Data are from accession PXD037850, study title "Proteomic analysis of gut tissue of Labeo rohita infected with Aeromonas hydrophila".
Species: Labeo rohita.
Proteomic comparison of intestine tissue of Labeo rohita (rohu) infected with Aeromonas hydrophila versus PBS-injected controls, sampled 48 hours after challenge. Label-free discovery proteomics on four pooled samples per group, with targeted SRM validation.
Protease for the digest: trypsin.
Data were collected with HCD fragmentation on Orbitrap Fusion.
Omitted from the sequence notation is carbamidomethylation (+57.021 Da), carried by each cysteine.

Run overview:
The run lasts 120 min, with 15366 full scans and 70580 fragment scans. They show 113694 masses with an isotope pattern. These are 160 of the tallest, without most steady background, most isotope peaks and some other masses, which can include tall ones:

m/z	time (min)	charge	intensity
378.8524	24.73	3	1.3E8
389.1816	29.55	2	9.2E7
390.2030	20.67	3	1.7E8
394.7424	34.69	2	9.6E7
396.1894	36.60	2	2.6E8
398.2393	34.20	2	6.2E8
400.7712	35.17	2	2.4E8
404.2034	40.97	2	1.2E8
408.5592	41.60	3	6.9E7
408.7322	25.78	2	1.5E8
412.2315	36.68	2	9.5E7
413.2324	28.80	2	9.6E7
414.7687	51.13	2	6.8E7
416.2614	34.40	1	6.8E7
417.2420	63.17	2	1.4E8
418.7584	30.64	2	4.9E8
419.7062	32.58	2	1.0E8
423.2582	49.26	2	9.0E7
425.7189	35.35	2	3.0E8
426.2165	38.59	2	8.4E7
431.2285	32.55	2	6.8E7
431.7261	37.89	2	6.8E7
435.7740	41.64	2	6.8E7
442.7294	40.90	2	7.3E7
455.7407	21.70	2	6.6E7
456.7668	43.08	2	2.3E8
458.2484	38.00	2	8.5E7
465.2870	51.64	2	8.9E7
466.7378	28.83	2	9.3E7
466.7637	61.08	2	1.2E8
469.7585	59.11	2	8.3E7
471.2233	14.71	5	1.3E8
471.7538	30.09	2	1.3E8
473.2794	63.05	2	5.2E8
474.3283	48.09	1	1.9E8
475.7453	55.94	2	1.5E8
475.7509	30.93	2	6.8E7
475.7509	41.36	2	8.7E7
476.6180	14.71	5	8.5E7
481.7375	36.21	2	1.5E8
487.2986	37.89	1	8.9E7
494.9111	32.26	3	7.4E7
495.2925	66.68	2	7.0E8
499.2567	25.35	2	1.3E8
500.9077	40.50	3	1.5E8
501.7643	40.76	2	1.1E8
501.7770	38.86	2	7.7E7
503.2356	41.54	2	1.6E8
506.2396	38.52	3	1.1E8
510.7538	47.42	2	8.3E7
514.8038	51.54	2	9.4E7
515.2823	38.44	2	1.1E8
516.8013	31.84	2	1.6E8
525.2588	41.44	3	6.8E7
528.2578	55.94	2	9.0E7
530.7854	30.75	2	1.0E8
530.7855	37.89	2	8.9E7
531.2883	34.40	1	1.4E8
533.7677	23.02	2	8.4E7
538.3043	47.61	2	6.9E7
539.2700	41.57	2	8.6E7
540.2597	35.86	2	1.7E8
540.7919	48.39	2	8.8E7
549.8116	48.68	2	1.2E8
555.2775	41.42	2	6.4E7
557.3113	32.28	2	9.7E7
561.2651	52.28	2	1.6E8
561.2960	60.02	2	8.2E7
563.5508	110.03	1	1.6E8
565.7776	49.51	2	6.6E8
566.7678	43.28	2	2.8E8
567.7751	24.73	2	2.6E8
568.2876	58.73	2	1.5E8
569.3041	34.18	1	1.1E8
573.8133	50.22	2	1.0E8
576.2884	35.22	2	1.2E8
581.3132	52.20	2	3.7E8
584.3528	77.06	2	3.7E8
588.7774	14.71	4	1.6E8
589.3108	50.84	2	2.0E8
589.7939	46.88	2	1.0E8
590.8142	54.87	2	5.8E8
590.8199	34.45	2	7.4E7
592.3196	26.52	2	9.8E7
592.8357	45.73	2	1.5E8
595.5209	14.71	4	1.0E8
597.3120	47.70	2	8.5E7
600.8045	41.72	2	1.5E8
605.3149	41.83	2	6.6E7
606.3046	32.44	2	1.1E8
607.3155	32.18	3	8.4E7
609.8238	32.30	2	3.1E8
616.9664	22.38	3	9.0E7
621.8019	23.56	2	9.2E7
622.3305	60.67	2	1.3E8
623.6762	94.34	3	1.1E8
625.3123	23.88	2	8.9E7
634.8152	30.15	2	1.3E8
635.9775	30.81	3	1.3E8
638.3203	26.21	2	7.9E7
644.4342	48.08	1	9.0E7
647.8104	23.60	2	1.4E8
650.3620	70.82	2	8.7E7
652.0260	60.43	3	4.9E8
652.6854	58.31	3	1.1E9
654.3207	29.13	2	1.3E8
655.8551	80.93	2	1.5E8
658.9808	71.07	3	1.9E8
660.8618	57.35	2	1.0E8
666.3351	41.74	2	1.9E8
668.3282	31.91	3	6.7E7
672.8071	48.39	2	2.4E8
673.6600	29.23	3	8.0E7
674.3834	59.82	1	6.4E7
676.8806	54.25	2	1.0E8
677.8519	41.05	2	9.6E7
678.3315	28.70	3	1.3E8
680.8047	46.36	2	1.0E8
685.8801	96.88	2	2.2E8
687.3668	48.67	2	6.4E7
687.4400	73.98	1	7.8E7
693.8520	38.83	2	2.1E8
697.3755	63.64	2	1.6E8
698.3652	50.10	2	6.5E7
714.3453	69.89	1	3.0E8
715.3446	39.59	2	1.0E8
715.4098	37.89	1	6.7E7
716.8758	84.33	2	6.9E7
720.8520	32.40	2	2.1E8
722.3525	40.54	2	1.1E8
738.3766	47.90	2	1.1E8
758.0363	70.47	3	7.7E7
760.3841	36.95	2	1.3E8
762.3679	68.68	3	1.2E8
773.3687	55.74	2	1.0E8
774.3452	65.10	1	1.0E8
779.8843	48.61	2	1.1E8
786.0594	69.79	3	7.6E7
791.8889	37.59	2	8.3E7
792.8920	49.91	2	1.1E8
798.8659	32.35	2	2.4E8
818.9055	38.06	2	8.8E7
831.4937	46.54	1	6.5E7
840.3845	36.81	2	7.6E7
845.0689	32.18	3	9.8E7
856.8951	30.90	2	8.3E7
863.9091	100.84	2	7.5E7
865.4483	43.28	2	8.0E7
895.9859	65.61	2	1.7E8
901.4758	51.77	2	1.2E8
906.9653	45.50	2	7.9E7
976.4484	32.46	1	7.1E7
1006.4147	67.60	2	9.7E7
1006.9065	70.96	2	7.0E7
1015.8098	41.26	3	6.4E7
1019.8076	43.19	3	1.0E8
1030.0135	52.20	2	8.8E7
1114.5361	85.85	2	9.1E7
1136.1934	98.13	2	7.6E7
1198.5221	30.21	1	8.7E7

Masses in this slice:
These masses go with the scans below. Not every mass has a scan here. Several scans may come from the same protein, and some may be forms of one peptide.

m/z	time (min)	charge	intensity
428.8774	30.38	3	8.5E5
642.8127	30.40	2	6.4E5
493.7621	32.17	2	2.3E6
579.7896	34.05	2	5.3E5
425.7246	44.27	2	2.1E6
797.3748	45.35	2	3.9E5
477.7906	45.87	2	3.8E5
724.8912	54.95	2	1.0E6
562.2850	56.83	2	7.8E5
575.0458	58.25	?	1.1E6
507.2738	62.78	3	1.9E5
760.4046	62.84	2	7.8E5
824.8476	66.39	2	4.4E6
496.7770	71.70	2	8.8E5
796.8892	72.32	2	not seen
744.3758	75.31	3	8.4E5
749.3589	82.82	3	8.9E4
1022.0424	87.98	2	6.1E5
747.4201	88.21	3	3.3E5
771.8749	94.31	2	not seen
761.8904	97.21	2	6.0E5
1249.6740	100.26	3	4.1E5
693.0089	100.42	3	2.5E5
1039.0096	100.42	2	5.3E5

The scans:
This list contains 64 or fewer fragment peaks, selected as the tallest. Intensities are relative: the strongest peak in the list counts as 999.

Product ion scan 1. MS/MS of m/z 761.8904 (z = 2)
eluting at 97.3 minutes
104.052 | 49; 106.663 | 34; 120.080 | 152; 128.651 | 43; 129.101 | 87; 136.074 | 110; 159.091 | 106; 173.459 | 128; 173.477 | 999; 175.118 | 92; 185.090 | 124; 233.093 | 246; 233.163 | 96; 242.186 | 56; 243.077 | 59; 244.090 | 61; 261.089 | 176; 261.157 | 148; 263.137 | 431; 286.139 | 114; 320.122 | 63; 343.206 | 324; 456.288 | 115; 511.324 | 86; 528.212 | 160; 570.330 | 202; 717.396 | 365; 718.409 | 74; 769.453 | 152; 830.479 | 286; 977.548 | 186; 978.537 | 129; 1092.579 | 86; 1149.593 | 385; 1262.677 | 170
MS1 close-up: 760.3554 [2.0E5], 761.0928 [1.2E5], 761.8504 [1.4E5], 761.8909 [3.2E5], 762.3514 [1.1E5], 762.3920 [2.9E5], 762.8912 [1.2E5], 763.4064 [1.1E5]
Potential peptides:
1) EMLGDFLFNIPAR | very high
Source protein: Fatty acyl-hydrolase medium chain-like isoform X4 (ROHU_025185, A0A498MTB8)
Peak identities: {"immonium M": 104.052, "immonium F": 120.080, "y1": 175.118, "a2": 233.093, "internal-FL-CO": 233.163, "b2-H2O": 243.077, "b2": 261.089, "internal-FL": 261.157, "internal-LGD": 286.139, "internal-GDF": 320.122, "y3": 343.206, "y4": 456.288, "b5-H2O": 528.212, "y5": 570.330, "y6": 717.396, "y7": 830.479, "y8": 977.548, "y9": 1092.579, "y10": 1149.593, "y11": 1262.677}

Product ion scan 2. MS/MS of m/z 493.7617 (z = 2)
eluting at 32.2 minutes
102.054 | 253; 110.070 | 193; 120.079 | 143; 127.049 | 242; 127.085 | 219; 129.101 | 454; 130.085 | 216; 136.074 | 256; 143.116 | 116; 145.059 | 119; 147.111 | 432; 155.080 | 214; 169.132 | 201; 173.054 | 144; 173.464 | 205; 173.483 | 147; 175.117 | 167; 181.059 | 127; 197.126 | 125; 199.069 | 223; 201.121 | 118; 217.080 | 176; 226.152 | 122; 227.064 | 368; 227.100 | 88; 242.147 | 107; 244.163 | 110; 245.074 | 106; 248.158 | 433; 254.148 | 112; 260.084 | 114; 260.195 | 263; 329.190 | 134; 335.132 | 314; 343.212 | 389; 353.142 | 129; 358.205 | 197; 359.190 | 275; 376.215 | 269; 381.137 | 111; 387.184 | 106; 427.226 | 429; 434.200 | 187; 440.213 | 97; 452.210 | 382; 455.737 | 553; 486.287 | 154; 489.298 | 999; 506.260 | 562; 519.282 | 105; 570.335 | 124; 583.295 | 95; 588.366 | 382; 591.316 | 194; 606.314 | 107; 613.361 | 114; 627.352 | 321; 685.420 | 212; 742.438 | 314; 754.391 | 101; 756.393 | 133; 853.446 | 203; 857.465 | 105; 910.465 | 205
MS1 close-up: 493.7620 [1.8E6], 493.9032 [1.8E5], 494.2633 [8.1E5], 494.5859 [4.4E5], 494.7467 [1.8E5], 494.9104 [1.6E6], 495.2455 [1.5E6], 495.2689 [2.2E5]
Potential peptides:
1) EDGPVLQTK | very high
Source protein: Fatty acyl-hydrolase medium chain-like isoform X4 (ROHU_025185, A0A498MTB8)
Peak identities: {"a1": 102.054, "y1-H2O": 129.101, "y1-NH3": 130.085, "y1": 147.111, "a2": 217.080, "b2-H2O": 227.064, "b2": 245.074, "y2": 248.158, "internal-GPV": 254.148, "y6^2": 343.212, "y3-H2O": 358.205, "y3-NH3": 359.190, "y3": 376.215, "b4-H2O": 381.137, "y4": 489.298, "y5": 588.366, "y6": 685.420, "y7": 742.438, "y8": 857.465}

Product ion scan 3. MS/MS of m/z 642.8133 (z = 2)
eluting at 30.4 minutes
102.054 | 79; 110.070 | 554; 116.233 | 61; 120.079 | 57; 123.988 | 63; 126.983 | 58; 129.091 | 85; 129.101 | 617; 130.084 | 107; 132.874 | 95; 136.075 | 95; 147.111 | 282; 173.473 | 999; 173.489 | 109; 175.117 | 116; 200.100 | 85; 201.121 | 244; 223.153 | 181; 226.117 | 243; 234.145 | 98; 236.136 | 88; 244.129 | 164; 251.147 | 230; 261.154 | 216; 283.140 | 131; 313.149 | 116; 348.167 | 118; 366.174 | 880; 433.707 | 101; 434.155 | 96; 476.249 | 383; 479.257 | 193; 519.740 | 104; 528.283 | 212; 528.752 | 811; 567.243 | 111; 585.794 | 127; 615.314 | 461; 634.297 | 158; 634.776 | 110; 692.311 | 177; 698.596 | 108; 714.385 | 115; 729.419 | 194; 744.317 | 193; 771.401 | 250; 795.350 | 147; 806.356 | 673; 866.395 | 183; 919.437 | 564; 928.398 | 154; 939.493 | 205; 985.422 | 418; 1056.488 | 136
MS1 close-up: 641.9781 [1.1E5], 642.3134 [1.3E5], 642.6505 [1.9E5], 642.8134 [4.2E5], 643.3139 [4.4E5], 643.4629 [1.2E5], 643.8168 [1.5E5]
Potential peptides:
1) DIHLNSDAASNK | very high
Source protein: AP complex subunit beta (ROHU_016476, A0A498NK81)
Peak identities: {"immonium H": 110.070, "y1-H2O": 129.101, "y1-NH3": 130.084, "y1": 147.111, "a2": 201.121, "internal-IH-CO": 223.153, "y2-NH3": 244.129, "internal-IH": 251.147, "y2": 261.154, "b3-H2O": 348.167, "b3": 366.174, "b8^2": 433.707, "b4": 479.257, "y10-H2O^2": 519.740, "y10^2": 528.752, "precursor-NH3^2": 634.297, "y7": 692.311, "b7": 795.350, "y8": 806.356, "b8": 866.395, "y9": 919.437, "y10": 1056.488}

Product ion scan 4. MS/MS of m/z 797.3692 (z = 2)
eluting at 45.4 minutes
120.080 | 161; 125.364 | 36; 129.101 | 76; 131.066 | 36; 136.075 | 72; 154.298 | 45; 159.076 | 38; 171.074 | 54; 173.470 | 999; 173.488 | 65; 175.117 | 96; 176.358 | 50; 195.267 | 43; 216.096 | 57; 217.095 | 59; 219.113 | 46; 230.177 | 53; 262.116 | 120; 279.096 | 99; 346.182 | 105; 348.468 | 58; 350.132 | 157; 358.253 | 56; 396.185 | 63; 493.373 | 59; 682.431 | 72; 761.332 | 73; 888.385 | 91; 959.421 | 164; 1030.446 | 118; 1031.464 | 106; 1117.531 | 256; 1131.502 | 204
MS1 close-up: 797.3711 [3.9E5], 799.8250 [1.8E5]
Potential peptides:
1) YDALTAAQNANDGNR | very high
Source protein: III-FBPL (ROHU_009173, A0A498M400)
Peak identities: {"immonium Y": 136.075, "y1": 175.117, "b2": 279.096, "y3": 346.182, "b3": 350.132, "y8": 888.385, "y9": 959.421, "y10": 1030.446, "y11": 1131.502}

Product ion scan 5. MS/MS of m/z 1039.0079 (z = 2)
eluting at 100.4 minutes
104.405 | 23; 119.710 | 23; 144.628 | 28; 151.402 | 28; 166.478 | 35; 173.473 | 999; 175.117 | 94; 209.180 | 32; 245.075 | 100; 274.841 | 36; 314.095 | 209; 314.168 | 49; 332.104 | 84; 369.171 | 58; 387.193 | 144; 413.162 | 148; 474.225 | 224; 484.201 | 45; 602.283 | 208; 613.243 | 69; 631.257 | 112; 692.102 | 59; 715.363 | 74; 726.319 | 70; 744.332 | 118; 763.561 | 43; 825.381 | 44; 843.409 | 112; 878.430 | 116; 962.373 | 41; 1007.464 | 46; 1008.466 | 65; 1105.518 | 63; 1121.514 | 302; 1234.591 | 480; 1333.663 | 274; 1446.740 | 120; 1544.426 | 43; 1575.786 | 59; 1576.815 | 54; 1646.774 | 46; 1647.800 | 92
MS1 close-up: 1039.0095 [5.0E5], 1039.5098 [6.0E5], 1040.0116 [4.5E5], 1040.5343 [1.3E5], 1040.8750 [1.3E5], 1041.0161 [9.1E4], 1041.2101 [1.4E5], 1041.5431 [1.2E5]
Potential peptides:
1) DESVAELVLNEYLGASPDR | very high
Source protein: a variant or close relative of Fatty acyl-hydrolase medium chain-like isoform X4 (ROHU_025185, A0A498MTB8)
Peak identities: {"y1": 175.117, "b2": 245.075, "b3-H2O": 314.095, "internal-AEL": 314.168, "b3": 332.104, "y3": 387.193, "b4-H2O": 413.162, "y4": 474.225, "b5-H2O": 484.201, "y6": 602.283, "b6-H2O": 613.243, "b6": 631.257, "y7": 715.363, "b7-H2O": 726.319, "b7": 744.332, "b8-H2O": 825.381, "b8": 843.409, "y8": 878.430, "y9": 1007.464, "y10": 1121.514, "y11": 1234.591, "y12": 1333.663, "y13": 1446.740, "y14": 1575.786}

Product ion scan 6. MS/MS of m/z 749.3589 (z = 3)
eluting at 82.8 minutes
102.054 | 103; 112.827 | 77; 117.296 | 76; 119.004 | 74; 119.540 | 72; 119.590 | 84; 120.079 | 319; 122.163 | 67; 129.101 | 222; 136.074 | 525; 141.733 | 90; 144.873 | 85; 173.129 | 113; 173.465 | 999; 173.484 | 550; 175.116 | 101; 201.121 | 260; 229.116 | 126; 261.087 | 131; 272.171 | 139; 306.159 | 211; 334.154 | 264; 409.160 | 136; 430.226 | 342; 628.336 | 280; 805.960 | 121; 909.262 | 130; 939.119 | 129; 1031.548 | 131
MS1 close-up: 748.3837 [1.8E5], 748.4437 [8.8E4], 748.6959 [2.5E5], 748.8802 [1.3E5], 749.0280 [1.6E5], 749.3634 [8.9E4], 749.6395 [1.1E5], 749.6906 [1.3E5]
Potential peptides: unknown

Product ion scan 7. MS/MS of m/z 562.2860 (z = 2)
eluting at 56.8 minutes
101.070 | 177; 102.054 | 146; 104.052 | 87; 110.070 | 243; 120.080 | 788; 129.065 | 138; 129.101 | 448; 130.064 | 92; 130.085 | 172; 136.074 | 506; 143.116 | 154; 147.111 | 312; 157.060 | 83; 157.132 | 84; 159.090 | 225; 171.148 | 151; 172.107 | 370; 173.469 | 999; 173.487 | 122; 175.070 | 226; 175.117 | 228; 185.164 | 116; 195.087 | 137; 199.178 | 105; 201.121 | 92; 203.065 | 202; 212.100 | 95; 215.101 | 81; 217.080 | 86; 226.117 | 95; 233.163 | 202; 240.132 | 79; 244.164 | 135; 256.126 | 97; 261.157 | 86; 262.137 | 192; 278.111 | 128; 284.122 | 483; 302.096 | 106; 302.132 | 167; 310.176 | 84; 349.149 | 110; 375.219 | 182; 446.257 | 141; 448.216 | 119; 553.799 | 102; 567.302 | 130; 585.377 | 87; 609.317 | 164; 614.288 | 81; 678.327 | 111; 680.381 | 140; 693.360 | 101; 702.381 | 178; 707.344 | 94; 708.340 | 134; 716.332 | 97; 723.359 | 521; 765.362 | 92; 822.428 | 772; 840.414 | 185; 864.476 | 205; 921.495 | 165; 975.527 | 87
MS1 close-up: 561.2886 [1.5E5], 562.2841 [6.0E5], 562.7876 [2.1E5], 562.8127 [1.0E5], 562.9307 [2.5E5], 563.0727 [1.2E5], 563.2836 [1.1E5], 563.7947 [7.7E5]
Potential peptides:
1) DSVVNYALDK | very high
Source protein: Carnitine O-acetyltransferase (ROHU_030701, A0A498LRK8)
Peak identities: {"y1-H2O": 129.101, "y1-NH3": 130.085, "immonium Y": 136.074, "y1": 147.111, "a2": 175.070, "b2": 203.065, "y2": 262.137, "b3-H2O": 284.122, "b3": 302.132, "internal-NYA": 349.149, "y3": 375.219, "y4": 446.257, "internal-VNYA": 448.216, "y5": 609.317, "y6": 723.359, "y7": 822.428, "y8": 921.495}

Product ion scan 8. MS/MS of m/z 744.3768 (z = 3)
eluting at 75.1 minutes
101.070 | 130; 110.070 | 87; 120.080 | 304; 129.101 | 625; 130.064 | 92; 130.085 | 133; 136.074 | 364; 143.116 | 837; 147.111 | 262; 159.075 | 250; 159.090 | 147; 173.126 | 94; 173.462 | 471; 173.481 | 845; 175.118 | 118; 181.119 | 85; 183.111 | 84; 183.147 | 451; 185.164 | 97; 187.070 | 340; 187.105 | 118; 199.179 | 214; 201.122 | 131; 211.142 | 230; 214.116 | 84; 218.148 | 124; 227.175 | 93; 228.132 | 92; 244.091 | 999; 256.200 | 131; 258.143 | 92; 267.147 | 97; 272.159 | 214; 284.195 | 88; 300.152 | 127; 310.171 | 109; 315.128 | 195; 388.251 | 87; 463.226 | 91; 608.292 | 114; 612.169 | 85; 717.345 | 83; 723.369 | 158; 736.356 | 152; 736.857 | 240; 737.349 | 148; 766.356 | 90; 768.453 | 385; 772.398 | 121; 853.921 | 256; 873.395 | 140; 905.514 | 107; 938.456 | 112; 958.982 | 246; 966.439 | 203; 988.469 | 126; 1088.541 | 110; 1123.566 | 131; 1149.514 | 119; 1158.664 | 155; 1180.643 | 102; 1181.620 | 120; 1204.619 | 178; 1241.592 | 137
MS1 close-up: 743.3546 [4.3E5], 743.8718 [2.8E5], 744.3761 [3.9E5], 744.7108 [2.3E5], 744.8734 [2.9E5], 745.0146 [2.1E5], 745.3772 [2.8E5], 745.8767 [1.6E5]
Potential peptides:
1) DAGAPIYAYEFQHPPSVLQK | very high
Source protein: Fatty acyl-hydrolase medium chain-like isoform X4 (ROHU_025185, A0A498MTB8)
Peak identities: {"immonium Q": 101.070, "immonium H": 110.070, "immonium F": 120.080, "y1-H2O": 129.101, "y1-NH3": 130.085, "immonium Y": 136.074, "y1": 147.111, "a2": 159.075, "b2": 187.070, "b3": 244.091, "y2-NH3": 258.143, "b4": 315.128, "y3": 388.251, "internal-PIYAYE": 737.349, "y7": 768.453, "y13^2": 772.398, "y14^2": 853.921, "y8": 905.514, "y16^2": 958.982, "y10": 1180.643}

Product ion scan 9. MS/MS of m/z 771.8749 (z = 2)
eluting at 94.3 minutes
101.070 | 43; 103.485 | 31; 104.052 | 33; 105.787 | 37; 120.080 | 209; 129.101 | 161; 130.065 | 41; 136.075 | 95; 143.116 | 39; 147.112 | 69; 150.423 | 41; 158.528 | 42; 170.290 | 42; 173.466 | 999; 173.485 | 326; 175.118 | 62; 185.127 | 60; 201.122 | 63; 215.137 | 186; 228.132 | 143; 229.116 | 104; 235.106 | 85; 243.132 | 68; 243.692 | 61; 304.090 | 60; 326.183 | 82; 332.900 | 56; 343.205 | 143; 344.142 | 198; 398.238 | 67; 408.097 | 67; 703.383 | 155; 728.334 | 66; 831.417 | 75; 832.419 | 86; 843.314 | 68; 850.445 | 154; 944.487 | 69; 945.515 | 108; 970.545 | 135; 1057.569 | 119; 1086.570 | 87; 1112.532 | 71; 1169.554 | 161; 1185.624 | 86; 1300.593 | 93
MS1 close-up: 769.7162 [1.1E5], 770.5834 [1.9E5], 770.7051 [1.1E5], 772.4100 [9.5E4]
Potential peptides:
1) EIMGDFFFNVPAR | very high
Source protein: Fatty acyl-hydrolase medium chain-like isoform X4 (ROHU_025185, A0A498MTB8)
Peak identities: {"immonium M": 104.052, "immonium F": 120.080, "y1": 175.118, "a2": 215.137, "b2": 243.132, "internal-MGD": 304.090, "y3-NH3": 326.183, "y3": 343.205, "y6": 703.383, "y7": 850.445, "y9": 1112.532, "y10": 1169.554, "y11": 1300.593}

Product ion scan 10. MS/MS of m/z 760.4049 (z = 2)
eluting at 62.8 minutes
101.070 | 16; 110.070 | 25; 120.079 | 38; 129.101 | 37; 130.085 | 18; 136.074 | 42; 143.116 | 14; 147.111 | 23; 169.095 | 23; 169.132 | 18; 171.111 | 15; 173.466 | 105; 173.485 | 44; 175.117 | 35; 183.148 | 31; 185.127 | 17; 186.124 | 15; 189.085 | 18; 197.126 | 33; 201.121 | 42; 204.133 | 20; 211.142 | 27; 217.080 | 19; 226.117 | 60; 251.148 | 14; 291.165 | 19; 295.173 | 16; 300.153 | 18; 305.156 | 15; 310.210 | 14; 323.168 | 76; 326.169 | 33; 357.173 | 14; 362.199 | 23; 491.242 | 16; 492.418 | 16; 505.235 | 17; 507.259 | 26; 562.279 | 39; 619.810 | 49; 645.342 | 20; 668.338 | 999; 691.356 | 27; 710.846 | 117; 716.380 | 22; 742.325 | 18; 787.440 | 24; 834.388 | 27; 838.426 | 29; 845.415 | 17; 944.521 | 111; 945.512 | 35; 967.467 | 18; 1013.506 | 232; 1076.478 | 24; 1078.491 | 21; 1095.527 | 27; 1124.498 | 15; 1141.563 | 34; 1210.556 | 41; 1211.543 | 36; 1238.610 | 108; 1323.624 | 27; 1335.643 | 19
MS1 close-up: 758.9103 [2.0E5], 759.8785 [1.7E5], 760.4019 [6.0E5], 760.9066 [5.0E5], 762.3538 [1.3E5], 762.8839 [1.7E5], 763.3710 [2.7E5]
Potential peptides:
1) LAPPQPAEAWQGVR | very high
Source protein: Fatty acyl-hydrolase medium chain-like isoform X4 (ROHU_025185, A0A498MTB8)
Peak identities: {"immonium Q": 101.070, "internal-AP": 169.095, "y1": 175.117, "b2": 185.127, "internal-PQ": 226.117, "internal-PPQ": 323.168, "y9^2": 507.259, "y10-H2O^2": 562.279, "y11^2": 619.810, "y5": 645.342, "y12^2": 668.338, "y6": 716.380, "y7": 845.415, "y9": 1013.506, "y10": 1141.563, "y11": 1238.610, "y12": 1335.643}

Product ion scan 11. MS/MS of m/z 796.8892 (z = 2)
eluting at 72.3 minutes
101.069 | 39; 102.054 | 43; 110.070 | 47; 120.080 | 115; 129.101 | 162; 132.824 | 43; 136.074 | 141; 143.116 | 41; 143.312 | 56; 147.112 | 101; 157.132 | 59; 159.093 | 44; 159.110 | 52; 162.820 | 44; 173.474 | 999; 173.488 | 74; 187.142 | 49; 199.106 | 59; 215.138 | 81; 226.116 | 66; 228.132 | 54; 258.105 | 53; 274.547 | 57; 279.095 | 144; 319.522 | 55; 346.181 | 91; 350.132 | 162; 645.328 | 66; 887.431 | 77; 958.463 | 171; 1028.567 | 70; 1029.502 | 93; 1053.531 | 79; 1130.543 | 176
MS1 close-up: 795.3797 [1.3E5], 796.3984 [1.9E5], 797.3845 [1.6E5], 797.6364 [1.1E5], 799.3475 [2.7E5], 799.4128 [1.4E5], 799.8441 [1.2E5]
Potential peptides:
1) YDALTAAQNAIDGNR | very high
Source protein: III-FBPL (ROHU_009173, A0A498M400)
Peak identities: {"immonium Q": 101.069, "immonium Y": 136.074, "b2": 279.095, "y3": 346.181, "b3": 350.132, "y6": 645.328, "y8": 887.431, "y9": 958.463, "y10": 1029.502, "y11": 1130.543}

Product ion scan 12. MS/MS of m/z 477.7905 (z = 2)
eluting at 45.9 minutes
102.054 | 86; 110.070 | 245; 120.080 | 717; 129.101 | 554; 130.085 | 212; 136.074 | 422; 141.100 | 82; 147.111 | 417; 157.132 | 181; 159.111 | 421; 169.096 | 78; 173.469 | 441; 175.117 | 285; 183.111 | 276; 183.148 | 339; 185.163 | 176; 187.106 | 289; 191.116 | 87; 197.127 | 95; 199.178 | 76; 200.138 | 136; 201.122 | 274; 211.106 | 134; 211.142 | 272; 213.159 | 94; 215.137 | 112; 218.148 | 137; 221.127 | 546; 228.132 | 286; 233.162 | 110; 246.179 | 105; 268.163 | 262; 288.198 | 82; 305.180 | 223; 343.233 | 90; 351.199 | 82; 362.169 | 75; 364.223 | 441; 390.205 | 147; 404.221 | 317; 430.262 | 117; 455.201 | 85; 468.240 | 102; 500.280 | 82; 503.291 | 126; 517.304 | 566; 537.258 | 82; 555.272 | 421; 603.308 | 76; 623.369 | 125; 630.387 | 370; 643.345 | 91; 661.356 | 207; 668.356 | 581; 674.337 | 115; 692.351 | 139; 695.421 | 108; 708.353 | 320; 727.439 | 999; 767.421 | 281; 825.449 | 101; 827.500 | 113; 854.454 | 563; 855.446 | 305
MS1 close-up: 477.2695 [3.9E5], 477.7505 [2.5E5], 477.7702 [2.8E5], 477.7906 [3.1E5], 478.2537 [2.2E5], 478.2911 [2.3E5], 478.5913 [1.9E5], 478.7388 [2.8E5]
Potential peptides:
1) LNPLITQR | high
Source protein: M serotype 12-like protein (ROHU_015620, A0A498NMX4)
Peak identities: {"y1": 175.117, "a2": 200.138, "b2-NH3": 211.106, "b2": 228.132, "y6^2": 364.223, "y3": 404.221, "y4-NH3": 500.280, "y4": 517.304, "y5": 630.387, "y6": 727.439}
Apparently also in the isolation window: VSVLSYSAK [z=2] - y1 147.111, b2 187.106, y2 218.148, y3 305.180, y4 468.240, y5 555.272, y6 668.356, y7 767.421, y8 854.454

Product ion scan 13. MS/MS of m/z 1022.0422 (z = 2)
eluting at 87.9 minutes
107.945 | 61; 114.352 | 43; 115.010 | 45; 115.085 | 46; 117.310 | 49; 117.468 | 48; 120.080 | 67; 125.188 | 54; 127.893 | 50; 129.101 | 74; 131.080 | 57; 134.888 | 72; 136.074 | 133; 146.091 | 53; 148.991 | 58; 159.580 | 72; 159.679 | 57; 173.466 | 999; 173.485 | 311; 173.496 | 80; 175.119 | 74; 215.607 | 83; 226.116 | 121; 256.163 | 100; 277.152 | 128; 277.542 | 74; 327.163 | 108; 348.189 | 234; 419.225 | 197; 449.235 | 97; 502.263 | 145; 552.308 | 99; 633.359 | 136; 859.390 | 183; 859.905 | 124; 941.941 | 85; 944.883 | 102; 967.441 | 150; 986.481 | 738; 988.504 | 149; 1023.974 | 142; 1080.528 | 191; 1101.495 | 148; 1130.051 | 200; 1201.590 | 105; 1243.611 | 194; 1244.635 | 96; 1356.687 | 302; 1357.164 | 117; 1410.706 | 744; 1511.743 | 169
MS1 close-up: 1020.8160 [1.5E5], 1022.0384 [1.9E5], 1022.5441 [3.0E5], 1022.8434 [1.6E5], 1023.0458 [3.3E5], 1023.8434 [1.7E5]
Potential peptides:
1) YLAALTPIVDPEELNQTR | high
Source protein: Carnitine O-acetyltransferase (ROHU_030701, A0A498LRK8)
Peak identities: {"immonium Y": 136.074, "y1": 175.119, "internal-LAA": 256.163, "b2": 277.152, "b3": 348.189, "b4": 419.225, "b6": 633.359, "y8": 986.481, "y9": 1101.495, "y12": 1410.706, "y13": 1511.743}

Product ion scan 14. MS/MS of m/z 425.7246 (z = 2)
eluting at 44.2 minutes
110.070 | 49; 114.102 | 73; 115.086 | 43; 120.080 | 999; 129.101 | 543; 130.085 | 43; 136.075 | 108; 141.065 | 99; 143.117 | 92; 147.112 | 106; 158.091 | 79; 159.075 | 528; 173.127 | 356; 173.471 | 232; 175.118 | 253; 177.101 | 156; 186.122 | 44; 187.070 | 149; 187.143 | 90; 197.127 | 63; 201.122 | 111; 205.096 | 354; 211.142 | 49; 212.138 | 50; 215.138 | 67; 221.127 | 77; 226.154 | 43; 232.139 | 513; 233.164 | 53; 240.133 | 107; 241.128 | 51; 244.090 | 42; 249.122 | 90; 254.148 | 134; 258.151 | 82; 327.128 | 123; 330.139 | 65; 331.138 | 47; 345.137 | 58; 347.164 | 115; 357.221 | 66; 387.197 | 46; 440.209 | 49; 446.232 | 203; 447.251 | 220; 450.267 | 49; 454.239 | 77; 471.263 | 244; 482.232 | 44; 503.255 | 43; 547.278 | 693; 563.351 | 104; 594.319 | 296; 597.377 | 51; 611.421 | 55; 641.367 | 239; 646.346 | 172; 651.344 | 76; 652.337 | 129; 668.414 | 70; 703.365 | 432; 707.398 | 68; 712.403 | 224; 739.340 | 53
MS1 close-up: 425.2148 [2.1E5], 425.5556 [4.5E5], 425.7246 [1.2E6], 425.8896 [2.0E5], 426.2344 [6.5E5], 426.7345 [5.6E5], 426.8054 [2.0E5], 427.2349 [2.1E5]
Potential peptides:
1) FGVTVDGR | very high
Source protein: Fatty acyl-hydrolase medium chain-like isoform X4 (ROHU_025185, A0A498MTB8)
Peak identities: {"immonium F": 120.080, "y1-NH3": 158.091, "internal-VT-CO": 173.127, "y1": 175.118, "a2": 177.101, "internal-VT": 201.122, "b2": 205.096, "y2": 232.139, "y3-NH3": 330.139, "y3": 347.164, "b4-H2O": 387.197, "y4": 446.232, "y5": 547.278, "y6": 646.346, "y7": 703.365}

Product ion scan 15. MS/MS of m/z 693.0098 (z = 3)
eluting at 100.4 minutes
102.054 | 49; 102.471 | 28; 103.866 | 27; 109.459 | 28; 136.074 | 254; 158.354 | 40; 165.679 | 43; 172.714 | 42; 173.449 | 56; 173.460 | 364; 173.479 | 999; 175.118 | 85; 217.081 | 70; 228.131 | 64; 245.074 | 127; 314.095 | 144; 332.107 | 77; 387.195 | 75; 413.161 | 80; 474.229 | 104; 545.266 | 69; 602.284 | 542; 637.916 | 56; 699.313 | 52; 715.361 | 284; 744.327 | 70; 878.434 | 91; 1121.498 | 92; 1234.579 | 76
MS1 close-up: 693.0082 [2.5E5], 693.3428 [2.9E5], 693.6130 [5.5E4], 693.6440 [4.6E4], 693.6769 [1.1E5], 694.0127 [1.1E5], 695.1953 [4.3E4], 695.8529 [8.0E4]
The same neutral mass as scan 5, in a different charge state and at about the same time. The peaks in common include scan 5's y1, y3, y4, y6, y7, y8, y10 and y11.
Potential peptides:
1) DESVAELVLNEYLGASPDR | very high
Source protein: a variant or close relative of Fatty acyl-hydrolase medium chain-like isoform X4 (ROHU_025185, A0A498MTB8)
Peak identities: {"immonium E": 102.054, "immonium Y": 136.074, "y1": 175.118, "a2": 217.081, "internal-LN": 228.131, "b2": 245.074, "b3-H2O": 314.095, "b3": 332.107, "y3": 387.195, "b4-H2O": 413.161, "y4": 474.229, "y5": 545.266, "y6": 602.284, "y7": 715.361, "b7": 744.327, "y8": 878.434, "y10": 1121.498, "y11": 1234.579}

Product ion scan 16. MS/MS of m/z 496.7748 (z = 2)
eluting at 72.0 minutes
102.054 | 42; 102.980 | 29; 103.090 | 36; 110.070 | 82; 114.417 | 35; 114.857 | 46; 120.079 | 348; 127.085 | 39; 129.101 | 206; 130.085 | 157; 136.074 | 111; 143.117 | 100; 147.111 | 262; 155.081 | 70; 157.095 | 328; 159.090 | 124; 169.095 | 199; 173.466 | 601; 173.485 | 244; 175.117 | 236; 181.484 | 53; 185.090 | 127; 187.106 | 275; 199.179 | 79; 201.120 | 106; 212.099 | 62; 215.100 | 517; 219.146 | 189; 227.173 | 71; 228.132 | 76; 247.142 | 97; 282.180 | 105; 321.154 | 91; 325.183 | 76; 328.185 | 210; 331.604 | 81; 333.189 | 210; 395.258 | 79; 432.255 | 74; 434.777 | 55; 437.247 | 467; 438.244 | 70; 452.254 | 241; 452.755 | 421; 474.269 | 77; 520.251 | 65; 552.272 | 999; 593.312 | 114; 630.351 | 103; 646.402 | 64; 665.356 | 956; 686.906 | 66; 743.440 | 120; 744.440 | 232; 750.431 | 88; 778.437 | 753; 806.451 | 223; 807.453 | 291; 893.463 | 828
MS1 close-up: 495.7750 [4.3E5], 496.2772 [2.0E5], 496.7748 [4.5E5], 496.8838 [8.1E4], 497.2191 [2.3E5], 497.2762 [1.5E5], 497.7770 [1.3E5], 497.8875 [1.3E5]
Potential peptides:
1) VDLLDVYR | high
Source protein: III-FBPL (ROHU_009173, A0A498M400)
Peak identities: {"immonium Y": 136.074, "y1": 175.117, "a2": 187.106, "internal-LL-CO": 199.179, "b2": 215.100, "internal-LL": 227.173, "y2-NH3": 321.154, "b3": 328.185, "y3": 437.247, "y4": 552.272, "y5": 665.356, "y6": 778.437, "y7": 893.463}

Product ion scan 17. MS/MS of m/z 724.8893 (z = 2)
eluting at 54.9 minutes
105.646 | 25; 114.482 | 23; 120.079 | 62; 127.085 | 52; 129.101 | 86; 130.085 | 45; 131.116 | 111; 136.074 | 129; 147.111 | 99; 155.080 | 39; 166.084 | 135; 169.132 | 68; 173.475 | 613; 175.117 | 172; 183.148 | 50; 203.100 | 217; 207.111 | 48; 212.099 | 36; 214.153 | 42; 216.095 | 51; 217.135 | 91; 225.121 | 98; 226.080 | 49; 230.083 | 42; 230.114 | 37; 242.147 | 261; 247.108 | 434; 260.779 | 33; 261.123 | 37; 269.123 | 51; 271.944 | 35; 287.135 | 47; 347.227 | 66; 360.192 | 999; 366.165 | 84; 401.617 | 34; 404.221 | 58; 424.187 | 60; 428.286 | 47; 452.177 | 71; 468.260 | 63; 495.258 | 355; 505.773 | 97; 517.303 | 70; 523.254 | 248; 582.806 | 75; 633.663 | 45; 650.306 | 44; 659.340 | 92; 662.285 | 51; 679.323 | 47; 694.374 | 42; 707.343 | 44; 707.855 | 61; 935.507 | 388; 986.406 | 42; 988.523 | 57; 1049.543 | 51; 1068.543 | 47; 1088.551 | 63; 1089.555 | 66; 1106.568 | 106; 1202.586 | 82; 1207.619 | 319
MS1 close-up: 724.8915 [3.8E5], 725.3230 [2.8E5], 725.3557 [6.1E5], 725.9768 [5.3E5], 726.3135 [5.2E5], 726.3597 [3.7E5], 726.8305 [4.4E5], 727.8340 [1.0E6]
Potential peptides:
1) IQTGNPNYTLSIK | very high
Source protein: AP complex subunit beta (ROHU_016476, A0A498NK81)
Peak identities: {"y1-H2O": 129.101, "y1-NH3": 130.085, "immonium Y": 136.074, "y1": 147.111, "a2": 214.153, "b2-NH3": 225.121, "b2": 242.147, "internal-GNP": 269.123, "y3": 347.227, "y8^2": 468.260, "y12-H2O^2": 659.340, "b7-H2O": 707.343, "y8": 935.507, "y9": 1049.543, "y10-H2O": 1088.551, "y10-NH3": 1089.555, "y10": 1106.568, "y11": 1207.619}

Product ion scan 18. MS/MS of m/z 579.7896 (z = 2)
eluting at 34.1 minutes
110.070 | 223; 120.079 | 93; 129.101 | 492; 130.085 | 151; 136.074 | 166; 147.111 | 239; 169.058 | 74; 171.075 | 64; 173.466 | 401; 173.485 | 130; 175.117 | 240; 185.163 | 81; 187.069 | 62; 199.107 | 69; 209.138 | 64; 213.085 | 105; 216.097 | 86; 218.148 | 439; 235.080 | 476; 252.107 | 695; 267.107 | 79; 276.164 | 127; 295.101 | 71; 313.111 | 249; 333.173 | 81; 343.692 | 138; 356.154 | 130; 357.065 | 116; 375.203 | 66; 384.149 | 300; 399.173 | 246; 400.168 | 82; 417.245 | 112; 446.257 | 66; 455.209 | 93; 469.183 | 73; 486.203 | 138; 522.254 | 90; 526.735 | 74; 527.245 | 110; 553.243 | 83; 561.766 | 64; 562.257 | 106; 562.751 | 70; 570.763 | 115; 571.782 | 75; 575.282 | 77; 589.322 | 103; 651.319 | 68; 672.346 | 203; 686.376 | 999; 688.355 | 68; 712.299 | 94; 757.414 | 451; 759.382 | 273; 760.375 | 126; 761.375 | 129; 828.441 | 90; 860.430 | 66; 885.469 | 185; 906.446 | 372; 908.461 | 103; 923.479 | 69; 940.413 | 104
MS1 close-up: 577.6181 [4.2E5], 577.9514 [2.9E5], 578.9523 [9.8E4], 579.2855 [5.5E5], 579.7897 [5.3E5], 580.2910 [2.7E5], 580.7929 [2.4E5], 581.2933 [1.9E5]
Potential peptides:
1) EGSGAAPTALER | high
Source protein: PRKC apoptosis WT1 regulator-like isoform X1 (ROHU_030329, A0A498LS91)
Peak identities: {"b2-H2O": 169.058, "y1": 175.117, "b2": 187.069, "internal-SGA": 216.097, "b4-H2O": 313.111, "y6^2": 343.692, "b5-H2O": 384.149, "y3": 417.245, "y5": 589.322, "y6": 686.376, "y7": 757.414, "y9": 885.469}
Apparently also in the isolation window: NHFSPELDAK [z=2] - y1 147.111, y2 218.148, b2 252.107, y3 333.173, b3 399.173, y4 446.257, b4 486.203, y6 672.346, b6 712.299, y7 759.382, y8 906.446, b8 940.413

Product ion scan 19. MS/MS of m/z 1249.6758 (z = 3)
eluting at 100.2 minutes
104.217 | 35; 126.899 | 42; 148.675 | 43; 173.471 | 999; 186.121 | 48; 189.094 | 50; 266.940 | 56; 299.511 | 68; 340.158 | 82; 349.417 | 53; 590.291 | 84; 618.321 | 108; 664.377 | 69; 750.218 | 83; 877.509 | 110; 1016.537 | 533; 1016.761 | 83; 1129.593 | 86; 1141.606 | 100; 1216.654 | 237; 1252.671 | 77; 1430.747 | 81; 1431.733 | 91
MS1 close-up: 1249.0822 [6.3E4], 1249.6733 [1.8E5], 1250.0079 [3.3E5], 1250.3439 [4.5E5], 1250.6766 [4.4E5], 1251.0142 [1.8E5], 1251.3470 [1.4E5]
Potential peptides:
1) NSFGLAPAGPLQVLTPLSPNQTIDVSLPLSTSGPVMK | low
Source protein: AP complex subunit beta (ROHU_016476, A0A498NK81), if the peptide is right
Peak identities: {"internal-PNQ": 340.158, "b6": 590.291, "y6": 618.321, "y10": 1016.537, "y12": 1216.654, "b13": 1252.671, "y14": 1430.747}

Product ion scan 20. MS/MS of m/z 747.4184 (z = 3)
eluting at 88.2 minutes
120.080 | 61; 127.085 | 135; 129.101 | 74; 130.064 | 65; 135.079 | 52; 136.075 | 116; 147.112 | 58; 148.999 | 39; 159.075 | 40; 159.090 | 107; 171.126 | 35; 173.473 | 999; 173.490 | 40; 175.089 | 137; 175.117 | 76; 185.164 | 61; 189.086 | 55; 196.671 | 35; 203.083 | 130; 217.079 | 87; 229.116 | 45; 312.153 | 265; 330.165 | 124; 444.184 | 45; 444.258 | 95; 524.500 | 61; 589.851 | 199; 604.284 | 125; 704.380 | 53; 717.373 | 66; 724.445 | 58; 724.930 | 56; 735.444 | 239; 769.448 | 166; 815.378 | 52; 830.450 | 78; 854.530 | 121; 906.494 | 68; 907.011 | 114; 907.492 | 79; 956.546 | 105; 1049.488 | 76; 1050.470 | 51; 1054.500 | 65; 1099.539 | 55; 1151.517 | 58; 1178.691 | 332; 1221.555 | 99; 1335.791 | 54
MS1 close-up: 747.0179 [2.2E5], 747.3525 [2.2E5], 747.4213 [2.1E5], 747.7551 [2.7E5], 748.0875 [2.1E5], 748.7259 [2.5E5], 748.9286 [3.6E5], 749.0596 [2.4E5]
Potential peptides:
1) DTIVNSYLGVPFAKPPVGPLR | high
Source protein: Fatty acyl-hydrolase medium chain-like isoform X4 (ROHU_025185, A0A498MTB8)
Peak identities: {"immonium F": 120.080, "immonium Y": 136.075, "y1": 175.117, "a2": 189.086, "b2": 217.079, "b3-H2O": 312.153, "b3": 330.165, "internal-PFAK": 444.258, "y11^2": 589.851, "y14^2": 724.445, "y7": 735.444, "y17^2": 906.494, "y11": 1178.691}

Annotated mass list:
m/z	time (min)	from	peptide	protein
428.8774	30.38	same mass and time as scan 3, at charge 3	DIHLNSDAASNK	AP complex subunit beta (A0A498NK81)
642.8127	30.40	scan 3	DIHLNSDAASNK	AP complex subunit beta (A0A498NK81)
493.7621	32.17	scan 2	EDGPVLQTK	Fatty acyl-hydrolase medium chain-like isoform X4 (A0A498MTB8)
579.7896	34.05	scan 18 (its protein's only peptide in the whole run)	EGSGAAPTALER	PRKC apoptosis WT1 regulator-like isoform X1 (A0A498LS91) (rests on one peptide)
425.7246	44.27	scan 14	FGVTVDGR	Fatty acyl-hydrolase medium chain-like isoform X4 (A0A498MTB8)
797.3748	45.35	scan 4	YDALTAAQNANDGNR	III-FBPL (A0A498M400)
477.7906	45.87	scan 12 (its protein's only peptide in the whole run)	LNPLITQR	M serotype 12-like protein (A0A498NMX4) (rests on one peptide)
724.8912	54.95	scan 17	IQTGNPNYTLSIK	AP complex subunit beta (A0A498NK81)
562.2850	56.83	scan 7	DSVVNYALDK	Carnitine O-acetyltransferase (A0A498LRK8)
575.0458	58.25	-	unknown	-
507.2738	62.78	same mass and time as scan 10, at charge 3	LAPPQPAEAWQGVR	Fatty acyl-hydrolase medium chain-like isoform X4 (A0A498MTB8)
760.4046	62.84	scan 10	LAPPQPAEAWQGVR	Fatty acyl-hydrolase medium chain-like isoform X4 (A0A498MTB8)
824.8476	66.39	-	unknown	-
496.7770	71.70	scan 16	VDLLDVYR	III-FBPL (A0A498M400)
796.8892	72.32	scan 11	YDALTAAQNAIDGNR	III-FBPL (A0A498M400)
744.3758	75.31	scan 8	DAGAPIYAYEFQHPPSVLQK	Fatty acyl-hydrolase medium chain-like isoform X4 (A0A498MTB8)
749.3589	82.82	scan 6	unknown	-
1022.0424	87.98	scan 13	YLAALTPIVDPEELNQTR	Carnitine O-acetyltransferase (A0A498LRK8)
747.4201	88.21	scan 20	DTIVNSYLGVPFAKPPVGPLR	Fatty acyl-hydrolase medium chain-like isoform X4 (A0A498MTB8)
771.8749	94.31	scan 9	EIMGDFFFNVPAR	Fatty acyl-hydrolase medium chain-like isoform X4 (A0A498MTB8)
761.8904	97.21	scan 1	EMLGDFLFNIPAR	Fatty acyl-hydrolase medium chain-like isoform X4 (A0A498MTB8)
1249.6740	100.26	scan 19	NSFGLAPAGPLQVLTPLSPNQTIDVSLPLSTSGPVMK (uncertain)	AP complex subunit beta (A0A498NK81), if the peptide is right
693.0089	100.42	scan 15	DESVAELVLNEYLGASPDR	a variant or close relative of Fatty acyl-hydrolase medium chain-like isoform X4 (A0A498MTB8)
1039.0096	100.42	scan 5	DESVAELVLNEYLGASPDR	a variant or close relative of Fatty acyl-hydrolase medium chain-like isoform X4 (A0A498MTB8)

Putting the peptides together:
- Scans 1, 2, 5, 8, 9, 10, 14, 15 and 20: 8 peptides of Fatty acyl-hydrolase medium chain-like isoform X4 (ROHU_025185, A0A498MTB8) or of its close relatives.
- Scans 3 and 17: 2 peptides of AP complex subunit beta (ROHU_016476, A0A498NK81). These scans cover residues 889-900 and 938-950 of its 970 residues. Scan 19 may belong here too.
- Scans 4, 11 and 16: 3 peptides of III-FBPL (ROHU_009173, A0A498M400). These scans cover residues 24-38, 60-67 and 175-189 of its 304 residues.
- Scans 7 and 13: 2 peptides of Carnitine O-acetyltransferase (ROHU_030701, A0A498LRK8). These scans cover residues 55-72 and 193-202 of its 631 residues.